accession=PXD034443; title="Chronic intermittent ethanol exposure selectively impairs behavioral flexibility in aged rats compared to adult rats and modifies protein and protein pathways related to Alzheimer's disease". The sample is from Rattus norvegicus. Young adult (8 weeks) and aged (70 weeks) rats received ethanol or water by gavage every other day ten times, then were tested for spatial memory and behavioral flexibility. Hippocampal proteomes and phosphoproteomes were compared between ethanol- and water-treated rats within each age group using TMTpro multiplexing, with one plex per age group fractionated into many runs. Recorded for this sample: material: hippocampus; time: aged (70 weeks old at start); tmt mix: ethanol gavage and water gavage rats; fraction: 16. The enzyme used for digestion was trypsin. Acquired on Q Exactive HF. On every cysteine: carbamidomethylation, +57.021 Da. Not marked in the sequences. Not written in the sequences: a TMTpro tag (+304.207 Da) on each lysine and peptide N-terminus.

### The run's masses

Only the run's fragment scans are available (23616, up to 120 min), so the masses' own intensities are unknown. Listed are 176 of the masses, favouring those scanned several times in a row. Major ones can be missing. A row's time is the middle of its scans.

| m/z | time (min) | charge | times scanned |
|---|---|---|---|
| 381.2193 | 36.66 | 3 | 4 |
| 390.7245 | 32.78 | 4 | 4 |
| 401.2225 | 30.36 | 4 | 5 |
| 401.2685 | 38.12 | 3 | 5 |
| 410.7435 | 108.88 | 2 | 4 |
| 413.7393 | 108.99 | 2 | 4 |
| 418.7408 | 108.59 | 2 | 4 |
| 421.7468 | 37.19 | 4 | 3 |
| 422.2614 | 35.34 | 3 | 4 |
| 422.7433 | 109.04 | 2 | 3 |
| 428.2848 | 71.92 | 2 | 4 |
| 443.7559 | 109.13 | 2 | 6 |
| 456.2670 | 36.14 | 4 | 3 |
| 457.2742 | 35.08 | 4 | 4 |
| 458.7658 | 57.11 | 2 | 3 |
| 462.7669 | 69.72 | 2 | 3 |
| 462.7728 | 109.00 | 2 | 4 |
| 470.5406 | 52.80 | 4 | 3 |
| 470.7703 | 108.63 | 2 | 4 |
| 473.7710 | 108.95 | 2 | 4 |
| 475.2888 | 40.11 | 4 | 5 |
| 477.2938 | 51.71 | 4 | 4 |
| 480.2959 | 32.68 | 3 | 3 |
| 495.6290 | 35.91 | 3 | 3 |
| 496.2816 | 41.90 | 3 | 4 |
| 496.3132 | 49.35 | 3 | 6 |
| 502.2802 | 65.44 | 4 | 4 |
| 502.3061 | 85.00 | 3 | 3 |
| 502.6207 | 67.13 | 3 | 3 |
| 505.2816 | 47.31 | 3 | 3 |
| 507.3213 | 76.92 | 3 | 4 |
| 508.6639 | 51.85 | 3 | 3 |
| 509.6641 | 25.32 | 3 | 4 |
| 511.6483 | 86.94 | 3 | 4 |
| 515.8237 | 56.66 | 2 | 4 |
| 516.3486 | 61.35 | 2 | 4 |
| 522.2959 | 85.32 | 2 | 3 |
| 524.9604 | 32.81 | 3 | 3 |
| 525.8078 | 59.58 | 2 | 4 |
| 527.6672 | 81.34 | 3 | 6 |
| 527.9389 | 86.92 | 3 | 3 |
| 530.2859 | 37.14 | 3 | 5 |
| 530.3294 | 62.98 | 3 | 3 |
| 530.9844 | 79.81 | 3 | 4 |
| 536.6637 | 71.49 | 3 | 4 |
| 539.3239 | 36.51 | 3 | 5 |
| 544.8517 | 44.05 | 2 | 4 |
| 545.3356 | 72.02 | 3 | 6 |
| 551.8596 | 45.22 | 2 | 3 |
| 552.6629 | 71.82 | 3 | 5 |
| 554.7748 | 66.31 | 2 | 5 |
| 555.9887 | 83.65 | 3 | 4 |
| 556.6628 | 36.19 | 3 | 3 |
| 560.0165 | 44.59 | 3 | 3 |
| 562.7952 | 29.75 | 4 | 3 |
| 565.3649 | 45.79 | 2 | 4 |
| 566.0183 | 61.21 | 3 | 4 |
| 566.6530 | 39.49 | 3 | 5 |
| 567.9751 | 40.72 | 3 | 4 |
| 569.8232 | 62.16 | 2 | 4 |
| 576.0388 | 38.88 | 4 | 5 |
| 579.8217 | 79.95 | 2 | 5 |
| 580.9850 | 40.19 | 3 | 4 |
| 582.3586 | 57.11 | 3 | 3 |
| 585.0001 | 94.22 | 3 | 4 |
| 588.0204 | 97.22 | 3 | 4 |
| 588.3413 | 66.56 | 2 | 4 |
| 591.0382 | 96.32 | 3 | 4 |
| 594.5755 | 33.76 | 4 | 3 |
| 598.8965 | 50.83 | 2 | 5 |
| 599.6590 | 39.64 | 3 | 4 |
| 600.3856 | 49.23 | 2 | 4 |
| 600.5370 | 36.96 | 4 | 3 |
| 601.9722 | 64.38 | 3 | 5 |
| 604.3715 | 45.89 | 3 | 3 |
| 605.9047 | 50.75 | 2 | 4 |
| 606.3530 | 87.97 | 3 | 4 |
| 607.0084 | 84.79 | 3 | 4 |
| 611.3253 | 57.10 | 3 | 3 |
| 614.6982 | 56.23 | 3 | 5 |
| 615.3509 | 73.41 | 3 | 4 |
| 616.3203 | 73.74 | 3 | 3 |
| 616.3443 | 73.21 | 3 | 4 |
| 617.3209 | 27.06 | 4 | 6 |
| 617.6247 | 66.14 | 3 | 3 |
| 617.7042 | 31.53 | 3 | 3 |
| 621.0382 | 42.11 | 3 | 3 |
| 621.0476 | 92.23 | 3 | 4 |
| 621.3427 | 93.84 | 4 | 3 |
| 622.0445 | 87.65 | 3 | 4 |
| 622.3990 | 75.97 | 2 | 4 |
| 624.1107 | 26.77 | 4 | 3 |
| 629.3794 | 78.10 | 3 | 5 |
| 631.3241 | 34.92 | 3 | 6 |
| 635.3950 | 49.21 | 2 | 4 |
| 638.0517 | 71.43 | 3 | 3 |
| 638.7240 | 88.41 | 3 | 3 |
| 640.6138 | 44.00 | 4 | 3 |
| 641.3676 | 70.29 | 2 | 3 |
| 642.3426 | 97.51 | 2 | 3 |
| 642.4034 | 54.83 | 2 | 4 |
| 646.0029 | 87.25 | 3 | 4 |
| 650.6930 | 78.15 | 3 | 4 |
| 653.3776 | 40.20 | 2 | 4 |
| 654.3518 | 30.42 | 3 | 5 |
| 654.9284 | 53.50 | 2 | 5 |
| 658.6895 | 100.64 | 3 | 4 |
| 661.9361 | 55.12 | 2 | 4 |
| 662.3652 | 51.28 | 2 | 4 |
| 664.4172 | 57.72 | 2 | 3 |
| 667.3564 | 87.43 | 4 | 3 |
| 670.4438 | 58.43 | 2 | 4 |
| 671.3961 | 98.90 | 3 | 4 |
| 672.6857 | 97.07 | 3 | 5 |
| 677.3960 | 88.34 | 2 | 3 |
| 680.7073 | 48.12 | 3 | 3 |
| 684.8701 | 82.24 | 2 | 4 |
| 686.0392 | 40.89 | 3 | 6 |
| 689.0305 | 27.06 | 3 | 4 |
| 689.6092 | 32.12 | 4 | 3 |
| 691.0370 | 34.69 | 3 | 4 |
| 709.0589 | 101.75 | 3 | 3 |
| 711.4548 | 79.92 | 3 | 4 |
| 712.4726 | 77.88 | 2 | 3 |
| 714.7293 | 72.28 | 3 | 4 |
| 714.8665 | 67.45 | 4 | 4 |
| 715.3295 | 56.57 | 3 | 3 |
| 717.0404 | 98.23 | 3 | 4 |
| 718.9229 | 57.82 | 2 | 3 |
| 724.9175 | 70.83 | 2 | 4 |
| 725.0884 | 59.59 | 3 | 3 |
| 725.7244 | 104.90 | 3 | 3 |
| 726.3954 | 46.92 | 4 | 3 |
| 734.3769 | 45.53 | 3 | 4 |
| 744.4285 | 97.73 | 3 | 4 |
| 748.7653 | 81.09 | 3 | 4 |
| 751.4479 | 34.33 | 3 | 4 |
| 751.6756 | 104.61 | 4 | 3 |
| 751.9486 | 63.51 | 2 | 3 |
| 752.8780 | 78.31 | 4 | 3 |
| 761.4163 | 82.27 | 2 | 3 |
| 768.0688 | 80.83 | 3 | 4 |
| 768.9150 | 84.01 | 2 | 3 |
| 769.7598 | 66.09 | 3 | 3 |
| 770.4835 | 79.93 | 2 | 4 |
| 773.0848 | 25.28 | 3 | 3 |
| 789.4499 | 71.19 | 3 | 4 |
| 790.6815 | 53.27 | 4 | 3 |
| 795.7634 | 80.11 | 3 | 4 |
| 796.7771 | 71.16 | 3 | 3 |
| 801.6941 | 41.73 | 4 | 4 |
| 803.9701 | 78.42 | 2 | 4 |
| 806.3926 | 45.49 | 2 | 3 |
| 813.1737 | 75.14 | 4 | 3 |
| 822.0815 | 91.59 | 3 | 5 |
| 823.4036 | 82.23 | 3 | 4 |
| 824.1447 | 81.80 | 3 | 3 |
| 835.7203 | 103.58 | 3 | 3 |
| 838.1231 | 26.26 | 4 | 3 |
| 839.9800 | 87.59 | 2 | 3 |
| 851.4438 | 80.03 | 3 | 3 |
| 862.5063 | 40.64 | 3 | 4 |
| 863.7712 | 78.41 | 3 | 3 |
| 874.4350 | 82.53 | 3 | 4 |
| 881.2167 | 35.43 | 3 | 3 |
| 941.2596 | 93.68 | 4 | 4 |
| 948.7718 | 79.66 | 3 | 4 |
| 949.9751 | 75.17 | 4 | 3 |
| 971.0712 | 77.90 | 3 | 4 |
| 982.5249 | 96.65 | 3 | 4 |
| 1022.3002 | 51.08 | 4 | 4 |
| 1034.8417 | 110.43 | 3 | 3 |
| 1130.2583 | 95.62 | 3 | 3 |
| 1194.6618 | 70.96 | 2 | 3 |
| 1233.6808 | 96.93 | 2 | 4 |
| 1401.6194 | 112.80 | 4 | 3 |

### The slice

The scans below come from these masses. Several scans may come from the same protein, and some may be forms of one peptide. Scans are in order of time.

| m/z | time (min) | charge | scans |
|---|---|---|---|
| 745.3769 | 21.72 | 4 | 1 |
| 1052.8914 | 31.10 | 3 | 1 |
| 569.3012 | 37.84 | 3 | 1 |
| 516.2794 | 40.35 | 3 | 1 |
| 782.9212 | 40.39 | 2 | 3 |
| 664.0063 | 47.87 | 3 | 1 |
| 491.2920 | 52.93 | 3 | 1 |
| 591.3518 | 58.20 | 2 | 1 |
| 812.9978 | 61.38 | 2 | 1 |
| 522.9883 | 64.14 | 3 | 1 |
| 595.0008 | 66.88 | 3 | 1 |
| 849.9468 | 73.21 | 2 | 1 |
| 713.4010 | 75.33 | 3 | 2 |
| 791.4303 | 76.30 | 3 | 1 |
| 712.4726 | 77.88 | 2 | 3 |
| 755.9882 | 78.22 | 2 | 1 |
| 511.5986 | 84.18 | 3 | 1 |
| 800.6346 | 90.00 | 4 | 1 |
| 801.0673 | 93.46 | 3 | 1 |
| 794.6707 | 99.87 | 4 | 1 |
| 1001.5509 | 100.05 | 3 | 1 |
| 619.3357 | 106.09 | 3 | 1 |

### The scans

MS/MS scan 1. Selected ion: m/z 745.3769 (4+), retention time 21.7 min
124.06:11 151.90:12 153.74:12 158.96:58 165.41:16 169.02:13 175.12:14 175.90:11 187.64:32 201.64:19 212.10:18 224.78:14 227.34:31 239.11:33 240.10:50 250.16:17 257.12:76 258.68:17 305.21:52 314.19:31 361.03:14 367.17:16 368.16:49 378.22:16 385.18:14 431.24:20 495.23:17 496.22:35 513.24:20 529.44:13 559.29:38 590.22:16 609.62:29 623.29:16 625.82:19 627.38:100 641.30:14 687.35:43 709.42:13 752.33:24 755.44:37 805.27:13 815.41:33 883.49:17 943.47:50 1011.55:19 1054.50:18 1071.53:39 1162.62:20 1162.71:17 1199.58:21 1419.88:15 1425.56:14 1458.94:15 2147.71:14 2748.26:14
Peaks accounted for: 175.12: y1 +R; 431.24: y3 +QQ; 559.29: y4 +Q; 687.35: y5 +Q; 815.41: y6 +Q; 943.47: y7 +Q; 1071.53: y8 +Q; 1199.58: y9 +Q; 627.38: b3 +PPQ; 755.44: b4 +Q; 883.49: b5 +Q; 1011.55: b6 +Q; 1054.50: y8-NH3; 385.18: QQQ internal; 513.24: QQQQ internal; 305.21: tag ion
Hits: {"PPQQQQQQQQQQQQQQQQQQR": "99%"}
Source protein: AT-rich interaction domain 1A (Arid1a, D4A3E3)

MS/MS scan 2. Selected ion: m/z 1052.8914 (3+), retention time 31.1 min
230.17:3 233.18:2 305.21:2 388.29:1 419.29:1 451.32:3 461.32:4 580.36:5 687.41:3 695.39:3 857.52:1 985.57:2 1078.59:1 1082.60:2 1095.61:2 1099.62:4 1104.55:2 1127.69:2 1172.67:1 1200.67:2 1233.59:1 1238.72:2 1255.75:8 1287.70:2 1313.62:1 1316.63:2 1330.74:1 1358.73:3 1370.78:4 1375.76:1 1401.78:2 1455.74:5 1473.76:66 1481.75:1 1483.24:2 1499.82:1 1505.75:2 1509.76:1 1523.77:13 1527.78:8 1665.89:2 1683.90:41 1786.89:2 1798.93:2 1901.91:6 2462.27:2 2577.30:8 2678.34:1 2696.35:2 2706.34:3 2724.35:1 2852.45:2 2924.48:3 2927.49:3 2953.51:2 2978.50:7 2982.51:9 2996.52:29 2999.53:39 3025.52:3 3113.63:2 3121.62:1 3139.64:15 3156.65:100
Peaks accounted for: 451.32: y1 +K; 580.36: y2 +E; 695.39: y3 +D; 1127.69: y4 +K; 1255.75: y5 +Q; 1370.78: y6 +D; 1499.82: y7 +E; 1683.90: y9 +PS; 1798.93: y10 +D; 2696.35: y19; 461.32: b1 +R; 687.41: b3 +PE; 857.52: b5 +AV; 985.57: b6 +Q; 1099.62: b7 +N; 1200.67: b8 +T; 1287.70: b9 +S; 1358.73: b10 +A; 1473.76: b11 +D; 1786.89: b14 +PSE; 1901.91: b15 +D; 2462.27: b17 +QK; 2577.30: b18 +D; 2706.34: b19 +E; 1238.72: y5-NH3; 1665.89: y9-H2O; 2678.34: y19-H2O; 1082.60: b7-NH3; 1172.67: a8; 1330.74: a10; 3156.65: p; 305.21: tag ion
Hits: {"RPEAVQNTSADPSEDQKDEK": "99%"}
Source protein: cGMP-dependent 3',5'-cyclic phosphodiesterase (Pde2a, Q01062)

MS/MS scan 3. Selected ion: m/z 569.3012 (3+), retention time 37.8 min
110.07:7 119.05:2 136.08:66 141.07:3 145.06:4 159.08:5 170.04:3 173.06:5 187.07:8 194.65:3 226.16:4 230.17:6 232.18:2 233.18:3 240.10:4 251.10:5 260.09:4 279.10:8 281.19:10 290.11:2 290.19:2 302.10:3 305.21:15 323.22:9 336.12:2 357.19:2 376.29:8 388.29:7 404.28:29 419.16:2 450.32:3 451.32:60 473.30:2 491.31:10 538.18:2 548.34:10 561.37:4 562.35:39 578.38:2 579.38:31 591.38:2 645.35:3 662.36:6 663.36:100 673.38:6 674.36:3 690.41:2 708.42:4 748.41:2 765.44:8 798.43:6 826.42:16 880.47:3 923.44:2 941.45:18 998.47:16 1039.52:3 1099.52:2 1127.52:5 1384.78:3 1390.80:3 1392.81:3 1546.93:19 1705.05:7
Peaks accounted for: 451.32: y1 +K; 226.16: y1++; 579.38: y2 +Q; 290.19: y2++; 708.42: y3 +E; 765.44: y4 +G; 880.47: y5 +N[Deamidated]; 404.28: b1 +V; 491.31: b2 +S; 548.34: b3 +G; 663.36: b4 +D; 826.42: b5 +Y; 941.45: b6 +N[Deamidated]; 998.47: b7 +G; 1127.52: b8 +E; 561.37: y2-H2O; 562.35: y2-NH3; 690.41: y3-H2O; 748.41: y4-NH3; 473.30: b2-H2O; 645.35: b4-H2O; 923.44: b6-H2O; 376.29: a1; 798.43: a5; 1099.52: a8; 145.06: SG internal; 159.08: GE-CO internal; 173.06: GD internal; 187.07: GE internal; 251.10: DY-CO internal; 260.09: SGD internal; 279.10: DY internal; 302.10: N[Deamidated]GE internal; 336.12: GDY internal; 136.08: imm(Y); 305.21: tag ion
Hits: {"VSGDYN[Deamidated]GEQK": "99%"}
Source protein: Inactive phospholipase C-like protein 1 (Plcl1, Q62688)

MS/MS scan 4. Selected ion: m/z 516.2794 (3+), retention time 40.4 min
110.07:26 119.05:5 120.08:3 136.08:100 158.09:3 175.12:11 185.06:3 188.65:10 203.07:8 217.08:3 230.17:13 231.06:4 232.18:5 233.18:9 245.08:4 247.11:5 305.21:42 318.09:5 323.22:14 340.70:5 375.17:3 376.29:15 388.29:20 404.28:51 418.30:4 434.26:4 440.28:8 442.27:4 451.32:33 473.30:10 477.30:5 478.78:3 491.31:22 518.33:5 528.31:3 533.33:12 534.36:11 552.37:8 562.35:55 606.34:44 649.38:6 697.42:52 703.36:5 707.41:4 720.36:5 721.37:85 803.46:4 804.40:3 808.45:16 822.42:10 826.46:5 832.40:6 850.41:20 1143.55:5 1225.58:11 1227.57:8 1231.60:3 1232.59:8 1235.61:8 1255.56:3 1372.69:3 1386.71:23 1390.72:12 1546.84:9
Peaks accounted for: 451.32: y1 +K; 534.36: y2 +T[Dehydrated]; 697.42: y3 +Y; 826.46: y4 +E; 1143.55: y7 +SDD; 404.28: b1 +V; 491.31: b2 +S; 606.34: b3 +D; 721.37: b4 +D; 850.41: b5 +E; 340.70: y3-NH3++; 808.45: y4-H2O; 473.30: b2-H2O; 703.36: b4-H2O; 832.40: b5-H2O; 376.29: a1; 822.42: a5; 185.06: SD-H2O internal; 203.07: SD internal; 217.08: DE-CO internal; 231.06: DD internal; 245.08: DE internal; 247.11: YT[Dehydrated] internal; 318.09: SDD internal; 136.08: imm(Y); 305.21: tag ion
Hits: {"VSDDEYT[Dehydrated]K": "70%"}
Source protein: cGMP-dependent 3',5'-cyclic phosphodiesterase (Pde2a, Q01062), if the peptide is right

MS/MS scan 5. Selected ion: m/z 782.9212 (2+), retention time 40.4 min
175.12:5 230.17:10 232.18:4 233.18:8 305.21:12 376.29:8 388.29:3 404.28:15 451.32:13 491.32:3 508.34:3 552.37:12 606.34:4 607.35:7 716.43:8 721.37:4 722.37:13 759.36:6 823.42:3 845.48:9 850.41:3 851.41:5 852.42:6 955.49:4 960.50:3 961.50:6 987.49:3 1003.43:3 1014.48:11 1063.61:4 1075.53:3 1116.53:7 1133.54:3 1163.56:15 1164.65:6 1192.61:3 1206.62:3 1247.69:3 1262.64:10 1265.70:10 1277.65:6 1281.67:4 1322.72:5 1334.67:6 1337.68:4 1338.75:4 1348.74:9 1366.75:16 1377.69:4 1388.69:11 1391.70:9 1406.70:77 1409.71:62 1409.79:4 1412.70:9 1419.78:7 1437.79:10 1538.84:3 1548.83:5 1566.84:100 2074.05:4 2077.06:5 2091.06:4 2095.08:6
Peaks accounted for: 451.32: y1 +K; 552.37: y2 +T; 404.28: b1 +V; 491.32: b2 +S; 606.34: b3 +D; 721.37: b4 +D; 850.41: b5 +E; 376.29: a1; 305.21: tag ion
Hits: {"VSDDEYTK": "90%"}
Source protein: cGMP-dependent 3',5'-cyclic phosphodiesterase (Pde2a, Q01062)

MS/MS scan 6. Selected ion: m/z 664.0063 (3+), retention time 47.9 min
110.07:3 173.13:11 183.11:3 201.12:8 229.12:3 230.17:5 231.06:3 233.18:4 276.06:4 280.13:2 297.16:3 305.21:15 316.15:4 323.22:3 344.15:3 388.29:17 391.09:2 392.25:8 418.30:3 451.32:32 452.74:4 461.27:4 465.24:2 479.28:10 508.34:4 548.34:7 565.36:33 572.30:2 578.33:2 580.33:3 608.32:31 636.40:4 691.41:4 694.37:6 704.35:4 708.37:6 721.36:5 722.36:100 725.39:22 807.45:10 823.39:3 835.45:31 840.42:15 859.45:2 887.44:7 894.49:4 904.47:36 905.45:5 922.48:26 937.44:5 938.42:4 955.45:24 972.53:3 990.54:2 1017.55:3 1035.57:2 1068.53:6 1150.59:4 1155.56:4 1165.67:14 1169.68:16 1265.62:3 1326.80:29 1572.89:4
Peaks accounted for: 451.32: y1 +K; 565.36: y2 +N; 725.39: y3 +C; 840.42: y4 +D; 955.45: y5 +D; 1068.53: y6 +L; 1155.56: y7 +S; 392.25: b1 +S; 479.28: b2 +S; 608.32: b3 +E; 722.36: b4 +N; 835.45: b5 +L; 922.48: b6 +S; 1035.57: b7 +L; 1150.59: b8 +D; 1265.62: b9 +D; 548.34: y2-NH3; 708.37: y3-NH3; 823.39: y4-NH3; 937.44: y5-H2O; 938.42: y5-NH3; 461.27: b2-H2O; 704.35: b4-H2O; 904.47: b6-H2O; 905.45: b6-NH3; 1017.55: b7-H2O; 580.33: a3; 694.37: a4; 807.45: a5; 894.49: a6; 173.13: LS-CO internal; 183.11: LS-H2O internal; 201.12: LS internal; 229.12: LD internal; 231.06: DD internal; 276.06: DC internal; 316.15: SLD internal; 344.15: LDD internal; 391.09: DDC internal; 305.21: tag ion
Hits: {"SSENLSLDDCNK": "99%"}
Source protein: MAP7 domain-containing protein 2 (Map7d2, D4A4L4)

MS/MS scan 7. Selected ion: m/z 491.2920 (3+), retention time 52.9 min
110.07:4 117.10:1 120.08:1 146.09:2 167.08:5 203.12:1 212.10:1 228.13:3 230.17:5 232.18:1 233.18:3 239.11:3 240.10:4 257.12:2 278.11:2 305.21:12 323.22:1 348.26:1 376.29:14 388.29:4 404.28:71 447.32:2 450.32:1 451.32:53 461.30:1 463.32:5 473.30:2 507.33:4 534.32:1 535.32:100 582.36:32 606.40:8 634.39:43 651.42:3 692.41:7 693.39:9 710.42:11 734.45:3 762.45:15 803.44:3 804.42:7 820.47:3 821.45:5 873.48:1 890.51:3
Peaks accounted for: 451.32: y1 +K; 582.36: y2 +M; 710.42: y3 +Q; 404.28: b1 +V; 535.32: b2 +M; 634.39: b3 +V; 762.45: b4 +Q; 890.51: b5 +Q; 692.41: y3-H2O; 693.39: y3-NH3; 820.47: y4-H2O; 821.45: y4-NH3; 873.48: b5-NH3; 376.29: a1; 507.33: a2; 606.40: a3; 734.45: a4; 228.13: VQ internal; 257.12: QQ internal; 305.21: tag ion
Hits: {"VMVQQMK": "99%"}
Source protein: Inactive phospholipase C-like protein 1 (Plcl1, Q62688)

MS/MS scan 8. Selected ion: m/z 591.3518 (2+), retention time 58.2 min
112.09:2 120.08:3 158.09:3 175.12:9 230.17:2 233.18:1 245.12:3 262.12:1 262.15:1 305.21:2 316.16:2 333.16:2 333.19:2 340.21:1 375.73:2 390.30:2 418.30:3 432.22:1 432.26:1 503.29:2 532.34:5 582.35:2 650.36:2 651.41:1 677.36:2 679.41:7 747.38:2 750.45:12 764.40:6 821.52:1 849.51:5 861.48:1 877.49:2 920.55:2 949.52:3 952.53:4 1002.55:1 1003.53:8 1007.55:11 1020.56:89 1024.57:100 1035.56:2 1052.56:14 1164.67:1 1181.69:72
Peaks accounted for: 175.12: y1 +R; 262.15: y2 +S; 333.19: y3 +A; 432.26: y4 +V; 503.29: y5 +A; 650.36: y6 +F; 764.40: y7 +N; 418.30: b1 +L; 532.34: b2 +N; 679.41: b3 +F; 750.45: b4 +A; 849.51: b5 +V; 920.55: b6 +A; 158.09: y1-NH3; 245.12: y2-NH3; 316.16: y3-NH3; 747.38: y7-NH3; 390.30: a1; 651.41: a3; 821.52: a5; 582.35: p-H2O++; 1181.69: p; 112.09: imm(R-NH3); 120.08: imm(F); 305.21: tag ion
Hits: {"LNFAVASR": "99%"}
Source protein: Protein disulfide-isomerase A3 (Pdia3, P11598)

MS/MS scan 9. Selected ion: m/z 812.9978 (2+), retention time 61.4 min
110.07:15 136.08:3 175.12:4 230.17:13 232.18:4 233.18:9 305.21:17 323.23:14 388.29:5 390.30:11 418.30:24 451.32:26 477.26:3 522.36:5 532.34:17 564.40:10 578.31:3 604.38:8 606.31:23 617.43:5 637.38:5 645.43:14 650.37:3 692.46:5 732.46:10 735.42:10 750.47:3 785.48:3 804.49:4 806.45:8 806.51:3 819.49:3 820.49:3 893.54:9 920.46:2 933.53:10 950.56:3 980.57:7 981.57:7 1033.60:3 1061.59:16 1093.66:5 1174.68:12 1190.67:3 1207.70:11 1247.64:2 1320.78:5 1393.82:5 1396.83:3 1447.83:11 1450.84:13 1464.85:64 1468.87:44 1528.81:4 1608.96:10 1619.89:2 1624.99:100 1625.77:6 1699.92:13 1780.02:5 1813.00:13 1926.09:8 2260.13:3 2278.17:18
Peaks accounted for: 451.32: y1 +K; 564.40: y2 +L; 692.46: y3 +Q; 806.51: y4 +N; 893.54: y5 +S; 980.57: y6 +S; 1093.66: y7 +L; 1207.70: y8 +N; 418.30: b1 +L; 532.34: b2 +N; 645.43: b3 +L; 732.46: b4 +S; 819.49: b5 +S; 933.53: b6 +N; 1061.59: b7 +Q; 1174.68: b8 +L; 1190.67: y8-NH3; 390.30: a1; 617.43: a3; 1033.60: a7; 804.49: p-NH3++; 1624.99: p; 305.21: tag ion; 820.49: b5 isotope; 981.57: y6 isotope
Hits: {"LNLSSNQLK": "99%"}
Source protein: Leucine rich repeat containing 40 (Lrrc40, A0A8I6GL58)

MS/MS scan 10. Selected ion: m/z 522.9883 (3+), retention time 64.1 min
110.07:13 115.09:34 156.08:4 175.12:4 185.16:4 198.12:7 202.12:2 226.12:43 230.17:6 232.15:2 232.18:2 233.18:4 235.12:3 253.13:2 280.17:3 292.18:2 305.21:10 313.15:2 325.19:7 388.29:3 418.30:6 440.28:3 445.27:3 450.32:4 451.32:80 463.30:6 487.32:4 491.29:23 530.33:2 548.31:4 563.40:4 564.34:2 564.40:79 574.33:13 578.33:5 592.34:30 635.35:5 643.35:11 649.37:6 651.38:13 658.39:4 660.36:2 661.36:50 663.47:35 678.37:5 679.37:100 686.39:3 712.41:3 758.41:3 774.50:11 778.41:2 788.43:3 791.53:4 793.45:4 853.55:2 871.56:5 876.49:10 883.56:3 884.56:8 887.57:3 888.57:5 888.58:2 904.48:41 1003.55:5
Peaks accounted for: 451.32: y1 +K; 564.40: y2 +I; 663.47: y3 +V; 791.53: y4 +Q; 888.58: y5 +P; 491.29: b1 +W; 592.34: b2 +T; 679.37: b3 +S; 904.48: b5 +PQ; 1003.55: b6 +V; 774.50: y4-NH3; 871.56: y5-NH3; 574.33: b2-H2O; 661.36: b3-H2O; 758.41: b4-H2O; 463.30: a1; 564.34: a2; 651.38: a3; 876.49: a5; 198.12: PQ-CO internal; 226.12: PQ internal; 313.15: SPQ internal; 325.19: PQV internal; 305.21: tag ion
Hits: {"WTSPQVIK": "99%"}
Source protein: Multifunctional fusion protein (Aldh4a1, B4F768)

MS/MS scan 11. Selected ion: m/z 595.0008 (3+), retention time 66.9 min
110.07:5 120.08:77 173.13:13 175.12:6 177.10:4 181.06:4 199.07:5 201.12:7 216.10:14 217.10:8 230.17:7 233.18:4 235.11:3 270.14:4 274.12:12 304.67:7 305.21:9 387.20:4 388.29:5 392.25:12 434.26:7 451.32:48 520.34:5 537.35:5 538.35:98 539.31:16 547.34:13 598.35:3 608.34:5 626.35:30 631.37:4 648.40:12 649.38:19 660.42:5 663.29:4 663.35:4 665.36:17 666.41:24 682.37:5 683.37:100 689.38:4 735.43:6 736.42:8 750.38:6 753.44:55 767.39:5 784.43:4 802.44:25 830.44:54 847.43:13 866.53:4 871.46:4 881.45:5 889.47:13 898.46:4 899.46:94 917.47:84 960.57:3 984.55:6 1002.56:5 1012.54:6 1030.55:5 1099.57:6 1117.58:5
Peaks accounted for: 451.32: y1 +K; 538.35: y2 +S; 666.41: y3 +Q; 753.44: y4 +S; 866.53: y5 +I; 392.25: b1 +S; 539.31: b2 +F; 626.35: b3 +S; 683.37: b4 +G; 830.44: b5 +F; 917.47: b6 +S; 1030.55: b7 +I; 1117.58: b8 +S; 520.34: y2-H2O; 648.40: y3-H2O; 649.38: y3-NH3; 735.43: y4-H2O; 736.42: y4-NH3; 608.34: b3-H2O; 665.36: b4-H2O; 899.46: b6-H2O; 1012.54: b7-H2O; 1099.57: b8-H2O; 598.35: a3; 802.44: a5; 889.47: a6; 1002.56: a7; 173.13: SI-CO internal; 201.12: SI internal; 216.10: SQ internal; 217.10: FS-H2O internal; 235.11: FS internal; 120.08: imm(F); 305.21: tag ion
Hits: {"SFSGFSISQSK": "99%"}
Source protein: Potassium voltage-gated channel subfamily KQT member 2 (Kcnq2, O88943)

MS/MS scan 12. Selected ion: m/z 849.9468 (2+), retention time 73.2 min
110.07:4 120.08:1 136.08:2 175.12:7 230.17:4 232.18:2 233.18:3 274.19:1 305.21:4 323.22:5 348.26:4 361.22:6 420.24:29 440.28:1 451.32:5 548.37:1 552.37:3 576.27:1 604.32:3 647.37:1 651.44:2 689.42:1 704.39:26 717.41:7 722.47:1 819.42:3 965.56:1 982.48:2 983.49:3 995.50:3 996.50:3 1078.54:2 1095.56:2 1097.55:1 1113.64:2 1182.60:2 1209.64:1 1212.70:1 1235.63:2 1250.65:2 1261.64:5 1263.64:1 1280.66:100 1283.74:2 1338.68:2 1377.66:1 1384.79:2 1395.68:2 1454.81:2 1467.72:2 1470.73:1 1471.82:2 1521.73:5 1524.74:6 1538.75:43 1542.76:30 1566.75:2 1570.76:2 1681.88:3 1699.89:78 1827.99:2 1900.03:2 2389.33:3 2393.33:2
Peaks accounted for: 175.12: y1 +R; 274.19: y2 +V; 361.22: y3 +S; 704.39: y6 +TLE; 819.42: y7 +D; 982.48: y8 +Y; 1095.56: y9 +I; 1182.60: y10 +S; 420.24: b1 +D; 604.32: b3 +PS; 717.41: b4 +I; 995.50: b6 +YD; 1209.64: b8 +TL; 1338.68: b9 +E; 1261.64: y11-H2O; 1078.54: b7-H2O; 689.42: a4; 576.27: PSIYD internal; 136.08: imm(Y); 305.21: tag ion; 996.50: b6 isotope
Hits: {"DPSIYDTLESVR": "99%"}
Source protein: General receptor for phosphoinositides 1-associated scaffold protein (Tamalin, Q8R4T5)

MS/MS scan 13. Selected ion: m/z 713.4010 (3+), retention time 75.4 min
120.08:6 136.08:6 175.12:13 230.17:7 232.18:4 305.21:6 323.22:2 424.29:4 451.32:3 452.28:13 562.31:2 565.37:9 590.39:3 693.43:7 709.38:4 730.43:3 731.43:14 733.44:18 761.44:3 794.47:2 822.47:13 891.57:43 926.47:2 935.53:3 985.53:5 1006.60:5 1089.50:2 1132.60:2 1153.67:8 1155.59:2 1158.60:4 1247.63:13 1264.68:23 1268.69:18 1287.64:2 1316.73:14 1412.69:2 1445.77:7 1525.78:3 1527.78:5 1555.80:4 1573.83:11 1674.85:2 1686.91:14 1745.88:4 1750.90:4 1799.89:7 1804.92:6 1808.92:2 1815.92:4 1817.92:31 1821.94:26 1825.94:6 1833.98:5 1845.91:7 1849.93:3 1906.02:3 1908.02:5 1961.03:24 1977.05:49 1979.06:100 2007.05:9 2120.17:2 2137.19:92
Peaks accounted for: 175.12: y1 +R; 891.57: y5; 1006.60: y6 +D; 1153.67: y7 +F; 1316.73: y8 +Y; 1445.77: y9 +E; 1573.83: y10 +Q; 1686.91: y11 +L; 452.28: b1 +F; 565.37: b2 +L; 693.43: b3 +Q; 822.47: b4 +E; 985.53: b5 +Y; 1132.60: b6 +F; 1247.63: b7 +D; 590.39: y2-NH3; 424.29: a1; 794.47: a4; 120.08: imm(F); 136.08: imm(Y); 305.21: tag ion
Hits: {"FLQEYFDGNLKR": "99%"}
Source protein: Protein disulfide-isomerase A3 (Pdia3, P11598)

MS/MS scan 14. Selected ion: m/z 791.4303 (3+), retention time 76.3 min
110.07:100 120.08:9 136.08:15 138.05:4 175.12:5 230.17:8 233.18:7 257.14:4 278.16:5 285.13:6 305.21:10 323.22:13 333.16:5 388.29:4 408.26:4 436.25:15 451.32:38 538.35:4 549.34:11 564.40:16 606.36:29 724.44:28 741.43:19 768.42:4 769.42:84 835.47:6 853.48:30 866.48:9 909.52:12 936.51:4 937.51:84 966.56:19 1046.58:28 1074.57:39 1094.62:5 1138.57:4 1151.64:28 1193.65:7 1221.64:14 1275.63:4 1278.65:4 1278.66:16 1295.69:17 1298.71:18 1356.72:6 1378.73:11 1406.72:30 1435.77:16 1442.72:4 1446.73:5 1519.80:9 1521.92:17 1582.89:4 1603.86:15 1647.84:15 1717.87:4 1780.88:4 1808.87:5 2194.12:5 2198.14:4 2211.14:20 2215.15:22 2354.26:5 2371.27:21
Peaks accounted for: 451.32: y1 +K; 564.40: y2 +L; 724.44: y3 +C; 853.48: y4 +E; 966.56: y5 +L; 1094.62: y6 +Q; 1151.64: y7 +G; 1298.71: y8 +F; 1435.77: y9 +H; 1603.86: y11 +PA; 436.25: b1 +M; 549.34: b2 +L; 606.36: b3 +G; 769.42: b4 +Y; 866.48: b5 +P; 937.51: b6 +A; 1074.57: b7 +H; 1221.64: b8 +F; 1278.66: b9 +G; 1406.72: b10 +Q; 1519.80: b11 +L; 1808.87: b13 +EC; 835.47: y4-H2O; 408.26: a1; 741.43: a4; 909.52: a6; 1046.58: a7; 1193.65: a8; 1378.73: a10; 1780.88: a13; 257.14: HF-CO internal; 285.13: HF internal; 333.16: FGQ internal; 110.07: imm(H); 120.08: imm(F); 136.08: imm(Y); 305.21: tag ion
Hits: {"MLGYPAHFGQLECLK": "99%"}
Source protein: AP-1 complex subunit gamma (Ap1g1, A0A8I5Y697)

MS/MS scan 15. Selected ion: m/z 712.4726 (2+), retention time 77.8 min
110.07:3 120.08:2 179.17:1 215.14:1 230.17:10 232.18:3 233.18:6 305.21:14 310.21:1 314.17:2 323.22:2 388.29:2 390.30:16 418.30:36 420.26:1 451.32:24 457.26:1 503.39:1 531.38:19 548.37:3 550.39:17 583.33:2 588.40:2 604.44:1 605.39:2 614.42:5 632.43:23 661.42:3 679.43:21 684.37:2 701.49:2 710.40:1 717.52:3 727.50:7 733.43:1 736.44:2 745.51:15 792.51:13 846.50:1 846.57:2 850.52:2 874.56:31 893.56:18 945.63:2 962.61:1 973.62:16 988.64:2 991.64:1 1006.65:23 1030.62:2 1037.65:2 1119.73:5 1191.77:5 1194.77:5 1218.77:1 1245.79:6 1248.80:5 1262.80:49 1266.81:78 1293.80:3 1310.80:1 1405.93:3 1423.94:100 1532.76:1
Peaks accounted for: 451.32: y1 +K; 550.39: y2 +V; 679.43: y3 +E; 792.51: y4 +I; 893.56: y5 +T; 1006.65: y6 +L; 418.30: b1 +I; 531.38: b2 +L; 632.43: b3 +T; 745.51: b4 +I; 874.56: b5 +E; 973.62: b6 +V; 661.42: y3-H2O; 988.64: y6-H2O; 614.42: b3-H2O; 727.50: b4-H2O; 390.30: a1; 503.39: a2; 604.44: a3; 717.52: a4; 846.57: a5; 945.63: a6; 1423.94: p; 215.14: LT internal; 457.26: LTIE internal; 305.21: tag ion
Hits: {"ILTIEVK": "99%"}
Source protein: DnaJ heat shock protein family (Hsp40) member B1 (Dnajb1, D3ZUU5)

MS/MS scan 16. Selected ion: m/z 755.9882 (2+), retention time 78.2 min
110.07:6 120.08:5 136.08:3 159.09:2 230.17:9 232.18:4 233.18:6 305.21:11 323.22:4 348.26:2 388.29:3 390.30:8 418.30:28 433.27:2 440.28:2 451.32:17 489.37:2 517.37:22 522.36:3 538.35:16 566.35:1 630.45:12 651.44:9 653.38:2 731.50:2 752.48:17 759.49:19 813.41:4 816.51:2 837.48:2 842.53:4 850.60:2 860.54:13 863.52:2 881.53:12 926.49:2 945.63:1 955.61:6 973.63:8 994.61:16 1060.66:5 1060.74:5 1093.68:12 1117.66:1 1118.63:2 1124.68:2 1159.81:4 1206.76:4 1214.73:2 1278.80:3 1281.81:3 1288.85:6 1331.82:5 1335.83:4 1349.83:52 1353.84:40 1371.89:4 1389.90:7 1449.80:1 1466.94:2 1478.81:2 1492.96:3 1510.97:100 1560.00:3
Peaks accounted for: 451.32: y1 +K; 538.35: y2 +S; 651.44: y3 +L; 752.48: y4 +T; 881.53: y5 +E; 994.61: y6 +L; 1093.68: y7 +V; 418.30: b1 +L; 517.37: b2 +V; 630.45: b3 +L; 759.49: b4 +E; 860.54: b5 +T; 973.63: b6 +L; 1060.66: b7 +S; 863.52: y5-H2O; 842.53: b5-H2O; 955.61: b6-H2O; 390.30: a1; 489.37: a2; 731.50: a4; 945.63: a6; 1510.97: p; 305.21: tag ion
Hits: {"LVLETLSK": "50%", "LVIETISK": "50%"}
Source protein: AT-rich interaction domain 1A (Arid1a, D4A3E3)
Probably co-isolated: KLPIVETLGCCNVICSDK (4+, m/z 755.42): 566.35: y2; 653.38: y3; 813.41: y4; 850.60: b2; 926.49: y5; 1060.74: b4; 1159.81: b5; 1288.85: b6; 1389.90: b7; 1560.00: b9

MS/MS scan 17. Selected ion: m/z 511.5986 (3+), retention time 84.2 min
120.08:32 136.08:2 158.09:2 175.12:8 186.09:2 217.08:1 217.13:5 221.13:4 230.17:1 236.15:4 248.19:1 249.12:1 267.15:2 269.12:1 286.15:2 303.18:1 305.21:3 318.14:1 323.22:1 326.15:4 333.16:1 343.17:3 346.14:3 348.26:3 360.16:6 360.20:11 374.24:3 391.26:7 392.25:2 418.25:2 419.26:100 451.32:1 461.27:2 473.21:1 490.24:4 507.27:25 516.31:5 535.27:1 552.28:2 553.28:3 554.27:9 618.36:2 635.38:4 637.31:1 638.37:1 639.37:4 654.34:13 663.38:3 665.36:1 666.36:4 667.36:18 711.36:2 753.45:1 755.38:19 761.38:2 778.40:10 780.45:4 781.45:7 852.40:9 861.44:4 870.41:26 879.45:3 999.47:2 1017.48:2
Peaks accounted for: 175.12: y1 +R; 303.18: y2 +Q; 360.20: y3 +G; 507.27: y4 +F; 654.34: y5 +F; 755.38: y6 +T; 870.41: y7 +D; 1017.48: y8 +F; 419.26: b1 +N; 516.31: b2 +P; 663.38: b3 +F; 778.40: b4 +D; 879.45: b5 +T; 158.09: y1-NH3; 286.15: y2-NH3; 343.17: y3-NH3; 490.24: y4-NH3; 637.31: y5-NH3; 852.40: y7-H2O; 999.47: y8-H2O; 761.38: b4-NH3; 861.44: b5-H2O; 391.26: a1; 635.38: a3; 186.09: GQ internal; 217.08: DT internal; 221.13: TF-CO internal; 249.12: TF internal; 333.16: FGQ internal; 360.16: PFD internal; 120.08: imm(F); 305.21: tag ion
Hits: {"NPFDTFFGQR": "99%"}
Source protein: DnaJ heat shock protein family (Hsp40) member B1 (Dnajb1, D3ZUU5)

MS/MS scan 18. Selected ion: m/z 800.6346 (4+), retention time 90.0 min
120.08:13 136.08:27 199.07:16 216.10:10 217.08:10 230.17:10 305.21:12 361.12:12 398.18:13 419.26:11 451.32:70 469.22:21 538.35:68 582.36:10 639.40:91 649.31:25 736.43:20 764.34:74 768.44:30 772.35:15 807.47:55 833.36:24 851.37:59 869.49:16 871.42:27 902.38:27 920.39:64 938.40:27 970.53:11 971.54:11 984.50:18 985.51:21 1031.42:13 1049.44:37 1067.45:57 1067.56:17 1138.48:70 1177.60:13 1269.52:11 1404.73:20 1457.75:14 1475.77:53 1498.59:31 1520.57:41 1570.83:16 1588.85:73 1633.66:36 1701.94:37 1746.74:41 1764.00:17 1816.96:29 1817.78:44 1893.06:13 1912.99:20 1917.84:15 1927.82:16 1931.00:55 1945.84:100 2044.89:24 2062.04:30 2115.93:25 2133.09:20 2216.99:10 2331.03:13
Peaks accounted for: 451.32: y1 +K; 538.35: y2 +S; 639.40: y3 +T; 768.44: y4 +E; 869.49: y5 +T; 1816.96: y14; 1931.00: y15 +N; 2062.04: y16 +M; 2133.09: y17 +A; 419.26: b1 +N; 649.31: b3 +DD; 764.34: b4 +D; 851.37: b5 +S; 938.40: b6 +S; 1067.45: b7 +E; 1138.48: b8 +A; 1269.52: b9 +M; 1520.57: b11 +ND[Cation:Na]; 1633.66: b12 +I; 1746.74: b13 +L; 1817.78: b14 +A; 1945.84: b15 +Q; 2115.93: b17 +VA; 2216.99: b18 +T; 2331.03: b19 +N; 1067.56: y7-NH3; 1912.99: y15-H2O; 833.36: b5-H2O; 920.39: b6-H2O; 1049.44: b7-H2O; 1927.82: b15-H2O; 1917.84: a15; 199.07: SE-H2O internal; 216.10: TN internal; 217.08: SE internal; 305.21: tag ion
Hits: {"NDDDSSEAMNDILAQVATNTETSK plus a sodium ion in place of a proton (+21.982 Da), site not determined": "90%"}
Source protein: AP-1 complex subunit gamma (Ap1g1, A0A8I5Y697)

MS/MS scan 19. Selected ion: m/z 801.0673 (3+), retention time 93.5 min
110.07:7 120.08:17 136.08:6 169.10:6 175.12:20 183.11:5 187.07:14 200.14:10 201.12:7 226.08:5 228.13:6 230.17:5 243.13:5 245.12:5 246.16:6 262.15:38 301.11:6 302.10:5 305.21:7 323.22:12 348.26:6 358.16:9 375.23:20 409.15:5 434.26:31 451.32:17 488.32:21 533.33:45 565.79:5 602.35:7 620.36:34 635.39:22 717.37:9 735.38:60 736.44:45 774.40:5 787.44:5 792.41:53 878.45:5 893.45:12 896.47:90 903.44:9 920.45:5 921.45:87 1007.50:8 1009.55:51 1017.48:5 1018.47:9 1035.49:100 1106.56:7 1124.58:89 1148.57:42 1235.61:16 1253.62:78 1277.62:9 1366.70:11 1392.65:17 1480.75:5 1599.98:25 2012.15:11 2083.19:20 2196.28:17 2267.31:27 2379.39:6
Peaks accounted for: 175.12: y1 +R; 262.15: y2 +S; 375.23: y3 +I; 488.32: y4 +L; 635.39: y5 +F; 736.44: y6 +T; 896.47: y7 +C; 1009.55: y8 +L; 1124.58: y9 +D; 1253.62: y10 +E; 1366.70: y11 +L; 1480.75: y12 +N; 434.26: b1 +E; 533.33: b2 +V; 620.36: b3 +S; 735.38: b4 +D; 792.41: b5 +G; 921.45: b6 +E; 1035.49: b7 +N; 1148.57: b8 +L; 1277.62: b9 +E; 1392.65: b10 +D; 245.12: y2-NH3; 878.45: y7-H2O; 1106.56: y9-H2O; 1235.61: y10-H2O; 602.35: b3-H2O; 717.37: b4-H2O; 774.40: b5-H2O; 903.44: b6-H2O; 1017.48: b7-H2O; 1018.47: b7-NH3; 893.45: a6; 1007.50: a7; 183.11: IS-H2O internal; 187.07: GE internal; 200.14: NL-CO internal; 201.12: IS internal; 228.13: NL internal; 243.13: LE internal; 301.11: GEN internal; 302.10: DGE internal; 358.16: LED internal; 409.15: CTF internal; 120.08: imm(F); 305.21: tag ion
Hits: {"EVSDGENLEDLCTFLISR": "99%"}
Source protein: Phosphatidylinositol 3-kinase catalytic subunit type 3 (Pik3c3, A0A8L2QUD7)

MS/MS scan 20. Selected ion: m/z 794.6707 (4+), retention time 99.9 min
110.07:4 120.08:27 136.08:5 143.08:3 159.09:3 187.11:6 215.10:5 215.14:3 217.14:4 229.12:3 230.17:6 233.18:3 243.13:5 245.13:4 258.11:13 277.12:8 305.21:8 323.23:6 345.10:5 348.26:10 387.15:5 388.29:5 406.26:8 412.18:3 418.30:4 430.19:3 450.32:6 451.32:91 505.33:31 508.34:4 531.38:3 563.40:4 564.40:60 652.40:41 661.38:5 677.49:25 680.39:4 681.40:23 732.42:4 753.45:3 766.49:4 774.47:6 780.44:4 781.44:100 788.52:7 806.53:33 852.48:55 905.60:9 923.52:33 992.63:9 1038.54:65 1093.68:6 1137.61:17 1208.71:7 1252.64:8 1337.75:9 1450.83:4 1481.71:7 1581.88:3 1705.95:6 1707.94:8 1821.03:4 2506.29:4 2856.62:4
Peaks accounted for: 451.32: y1 +K; 564.40: y2 +I; 677.49: y3 +L; 806.53: y4 +E; 905.60: y5 +V; 992.63: y6 +S; 1093.68: y7 +T; 1208.71: y8 +D; 1337.75: y9 +E; 1450.83: y10 +L; 1581.88: y11 +M; 406.26: b1 +T; 505.33: b2 +V; 652.40: b3 +F; 781.44: b4 +E; 852.48: b5 +A; 923.52: b6 +A; 1038.54: b7 +D; 1137.61: b8 +V; 1252.64: b9 +D; 1481.71: b12 +GN[Deamidated]G; 788.52: y4-H2O; 753.45: a4; 143.08: AA internal; 187.11: SV internal; 215.10: DV internal; 215.14: LE-CO internal; 217.14: IM-CO internal; 229.12: VE internal; 243.13: LE internal; 245.13: IM internal; 258.11: AAD internal; 277.12: FE internal; 345.10: DGN[Deamidated]G internal; 387.15: EAAD internal; 120.08: imm(F); 305.21: tag ion
Hits: {"TVFEAADVDGN[Deamidated]GIMLEDTSVELIK": "90%"}
Source protein: Inactive phospholipase C-like protein 1 (Plcl1, Q62688)

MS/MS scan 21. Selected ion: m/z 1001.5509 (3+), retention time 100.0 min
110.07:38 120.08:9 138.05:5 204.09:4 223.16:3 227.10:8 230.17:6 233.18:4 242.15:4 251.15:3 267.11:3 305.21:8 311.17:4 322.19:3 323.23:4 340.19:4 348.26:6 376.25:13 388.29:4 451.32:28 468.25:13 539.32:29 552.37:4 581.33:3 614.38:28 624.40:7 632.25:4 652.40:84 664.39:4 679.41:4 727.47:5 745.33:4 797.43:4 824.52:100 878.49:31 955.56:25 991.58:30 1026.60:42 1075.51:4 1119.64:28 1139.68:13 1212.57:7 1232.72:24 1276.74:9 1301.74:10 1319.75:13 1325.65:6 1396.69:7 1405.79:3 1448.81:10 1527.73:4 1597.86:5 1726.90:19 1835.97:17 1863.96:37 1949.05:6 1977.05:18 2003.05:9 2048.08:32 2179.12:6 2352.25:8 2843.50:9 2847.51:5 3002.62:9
Peaks accounted for: 451.32: y1 +K; 614.38: y2 +Y; 727.47: y3 +I; 824.52: y4 +P; 955.56: y5 +M; 1026.60: y6 +A; 1139.68: y7 +I; 1276.74: y8 +H; 1405.79: y9 +E; 376.25: b1 +A; 539.32: b2 +Y; 652.40: b3 +I; 878.49: b5 +PE; 991.58: b6 +L; 1119.64: b7 +Q; 1232.72: b8 +I; 1319.75: b9 +S; 1597.86: b11 +FM; 1726.90: b12 +E; 1863.96: b13 +H; 1977.05: b14 +I; 2048.08: b15 +A; 2179.12: b16 +M; 1301.74: b9-H2O; 1448.81: b10-H2O; 348.26: a1; 624.40: a3; 1835.97: a13; 1949.05: a14; 3002.62: p; 223.16: HI-CO internal; 227.10: PE internal; 242.15: LQ internal; 251.15: HI internal; 267.11: EH internal; 322.19: HIA internal; 340.19: IPE internal; 468.25: PELQ internal; 581.33: PELQI internal; 110.07: imm(H); 120.08: imm(F); 305.21: tag ion
Hits: {"AYIPELQISFMEHIAMPIYK": "99%"}
Source protein: cGMP-dependent 3',5'-cyclic phosphodiesterase (Pde2a, Q01062)

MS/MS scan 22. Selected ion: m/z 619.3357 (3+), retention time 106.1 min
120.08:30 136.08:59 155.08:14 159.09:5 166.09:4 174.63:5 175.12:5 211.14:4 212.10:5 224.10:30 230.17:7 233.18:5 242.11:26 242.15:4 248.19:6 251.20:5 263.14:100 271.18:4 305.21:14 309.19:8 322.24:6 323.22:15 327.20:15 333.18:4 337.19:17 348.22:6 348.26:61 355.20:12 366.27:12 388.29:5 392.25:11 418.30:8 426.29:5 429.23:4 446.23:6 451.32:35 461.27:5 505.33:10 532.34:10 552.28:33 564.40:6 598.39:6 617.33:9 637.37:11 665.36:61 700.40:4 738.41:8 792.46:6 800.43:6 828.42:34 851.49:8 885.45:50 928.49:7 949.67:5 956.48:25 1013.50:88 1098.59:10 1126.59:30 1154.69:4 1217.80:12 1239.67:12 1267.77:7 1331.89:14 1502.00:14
Peaks accounted for: 166.09: y1 +F; 263.14: y2 +P; 617.33: y6; 392.25: b1 +S; 552.28: b2 +C; 665.36: b3 +L; 828.42: b4 +Y; 885.45: b5 +G; 956.48: b6 +A; 1013.50: b7 +G; 1126.59: b8 +L; 1239.67: b9 +L; 637.37: a3; 800.43: a4; 928.49: a6; 1098.59: a8; 155.08: PG internal; 211.14: LP internal; 224.10: PGS-H2O internal; 242.11: PGS internal; 242.15: AGL internal; 355.20: LPGS internal; 120.08: imm(F); 136.08: imm(Y); 305.21: tag ion
Hits: {"SCLYGAGLLPGSLPF": "99%"}
Source protein: General receptor for phosphoinositides 1-associated scaffold protein (Tamalin, Q8R4T5)

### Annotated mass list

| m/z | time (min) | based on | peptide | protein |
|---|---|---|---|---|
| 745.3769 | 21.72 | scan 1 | PPQQQQQQQQQQQQQQQQQQR | Arid1a |
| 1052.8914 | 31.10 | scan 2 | RPEAVQNTSADPSEDQKDEK | Pde2a |
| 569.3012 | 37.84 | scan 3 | VSGDYN[Deamidated]GEQK | Plcl1 |
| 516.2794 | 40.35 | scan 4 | VSDDEYT[Dehydrated]K (uncertain) | Pde2a, if the peptide is right |
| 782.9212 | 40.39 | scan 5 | VSDDEYTK | Pde2a |
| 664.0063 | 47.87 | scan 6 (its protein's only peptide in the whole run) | SSENLSLDDCNK | Map7d2 (rests on one peptide) |
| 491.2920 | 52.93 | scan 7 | VMVQQMK | Plcl1 |
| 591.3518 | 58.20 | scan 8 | LNFAVASR | Pdia3 |
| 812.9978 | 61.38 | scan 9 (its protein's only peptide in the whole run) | LNLSSNQLK | Lrrc40 (rests on one peptide) |
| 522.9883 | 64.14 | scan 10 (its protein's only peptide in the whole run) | WTSPQVIK | Aldh4a1 (rests on one peptide) |
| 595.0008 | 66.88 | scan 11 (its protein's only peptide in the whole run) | SFSGFSISQSK | Kcnq2 (rests on one peptide) |
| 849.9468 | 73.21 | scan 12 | DPSIYDTLESVR | Tamalin |
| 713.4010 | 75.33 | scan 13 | FLQEYFDGNLKR | Pdia3 |
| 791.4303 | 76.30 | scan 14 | MLGYPAHFGQLECLK | Ap1g1 |
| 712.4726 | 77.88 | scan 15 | ILTIEVK | Dnajb1 |
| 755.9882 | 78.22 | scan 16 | LVLETLSK (I or L uncertain) | Arid1a |
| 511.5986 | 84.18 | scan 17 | NPFDTFFGQR | Dnajb1 |
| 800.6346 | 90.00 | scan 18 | NDDDSSEAMNDILAQVATNTETSK plus a sodium ion in place of a proton (+21.982 Da), site not determined | Ap1g1 |
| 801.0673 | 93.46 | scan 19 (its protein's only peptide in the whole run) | EVSDGENLEDLCTFLISR | Pik3c3 (rests on one peptide) |
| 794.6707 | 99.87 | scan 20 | TVFEAADVDGN[Deamidated]GIMLEDTSVELIK | Plcl1 |
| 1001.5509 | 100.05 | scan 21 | AYIPELQISFMEHIAMPIYK | Pde2a |
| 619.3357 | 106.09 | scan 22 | SCLYGAGLLPGSLPF | Tamalin |

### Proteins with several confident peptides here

- Scans 1 and 16: 2 peptides of AT-rich interaction domain 1A (Arid1a, D4A3E3). These scans cover residues 1322-1342 and 2123-2130 of its 2291 residues.
- Scans 2, 5 and 21: 3 peptides of cGMP-dependent 3',5'-cyclic phosphodiesterase (Pde2a, Q01062). These scans cover residues 189-208, 565-572 and 841-860 of its 928 residues. Scan 4 may belong here too.
- Scans 3, 7 and 20: 3 peptides of Inactive phospholipase C-like protein 1 (Plcl1, Q62688). These scans cover residues 247-270, 503-509 and 569-578 of its 1096 residues.
- Scans 8 and 13: 2 peptides of Protein disulfide-isomerase A3 (Pdia3, P11598). These scans cover residues 297-304 and 352-363 of its 505 residues.
- Scans 12 and 22: 2 peptides of General receptor for phosphoinositides 1-associated scaffold protein (Tamalin, Q8R4T5). These scans cover residues 232-258 of its 394 residues.
- Scans 14 and 18: 2 peptides of AP-1 complex subunit gamma (Ap1g1, A0A8I5Y697). These scans cover residues 86-100 and 287-310 of its 850 residues.
- Scans 15 and 17: 2 peptides of DnaJ heat shock protein family (Hsp40) member B1 (Dnajb1, D3ZUU5). These scans cover residues 226-235 and 319-325 of its 456 residues.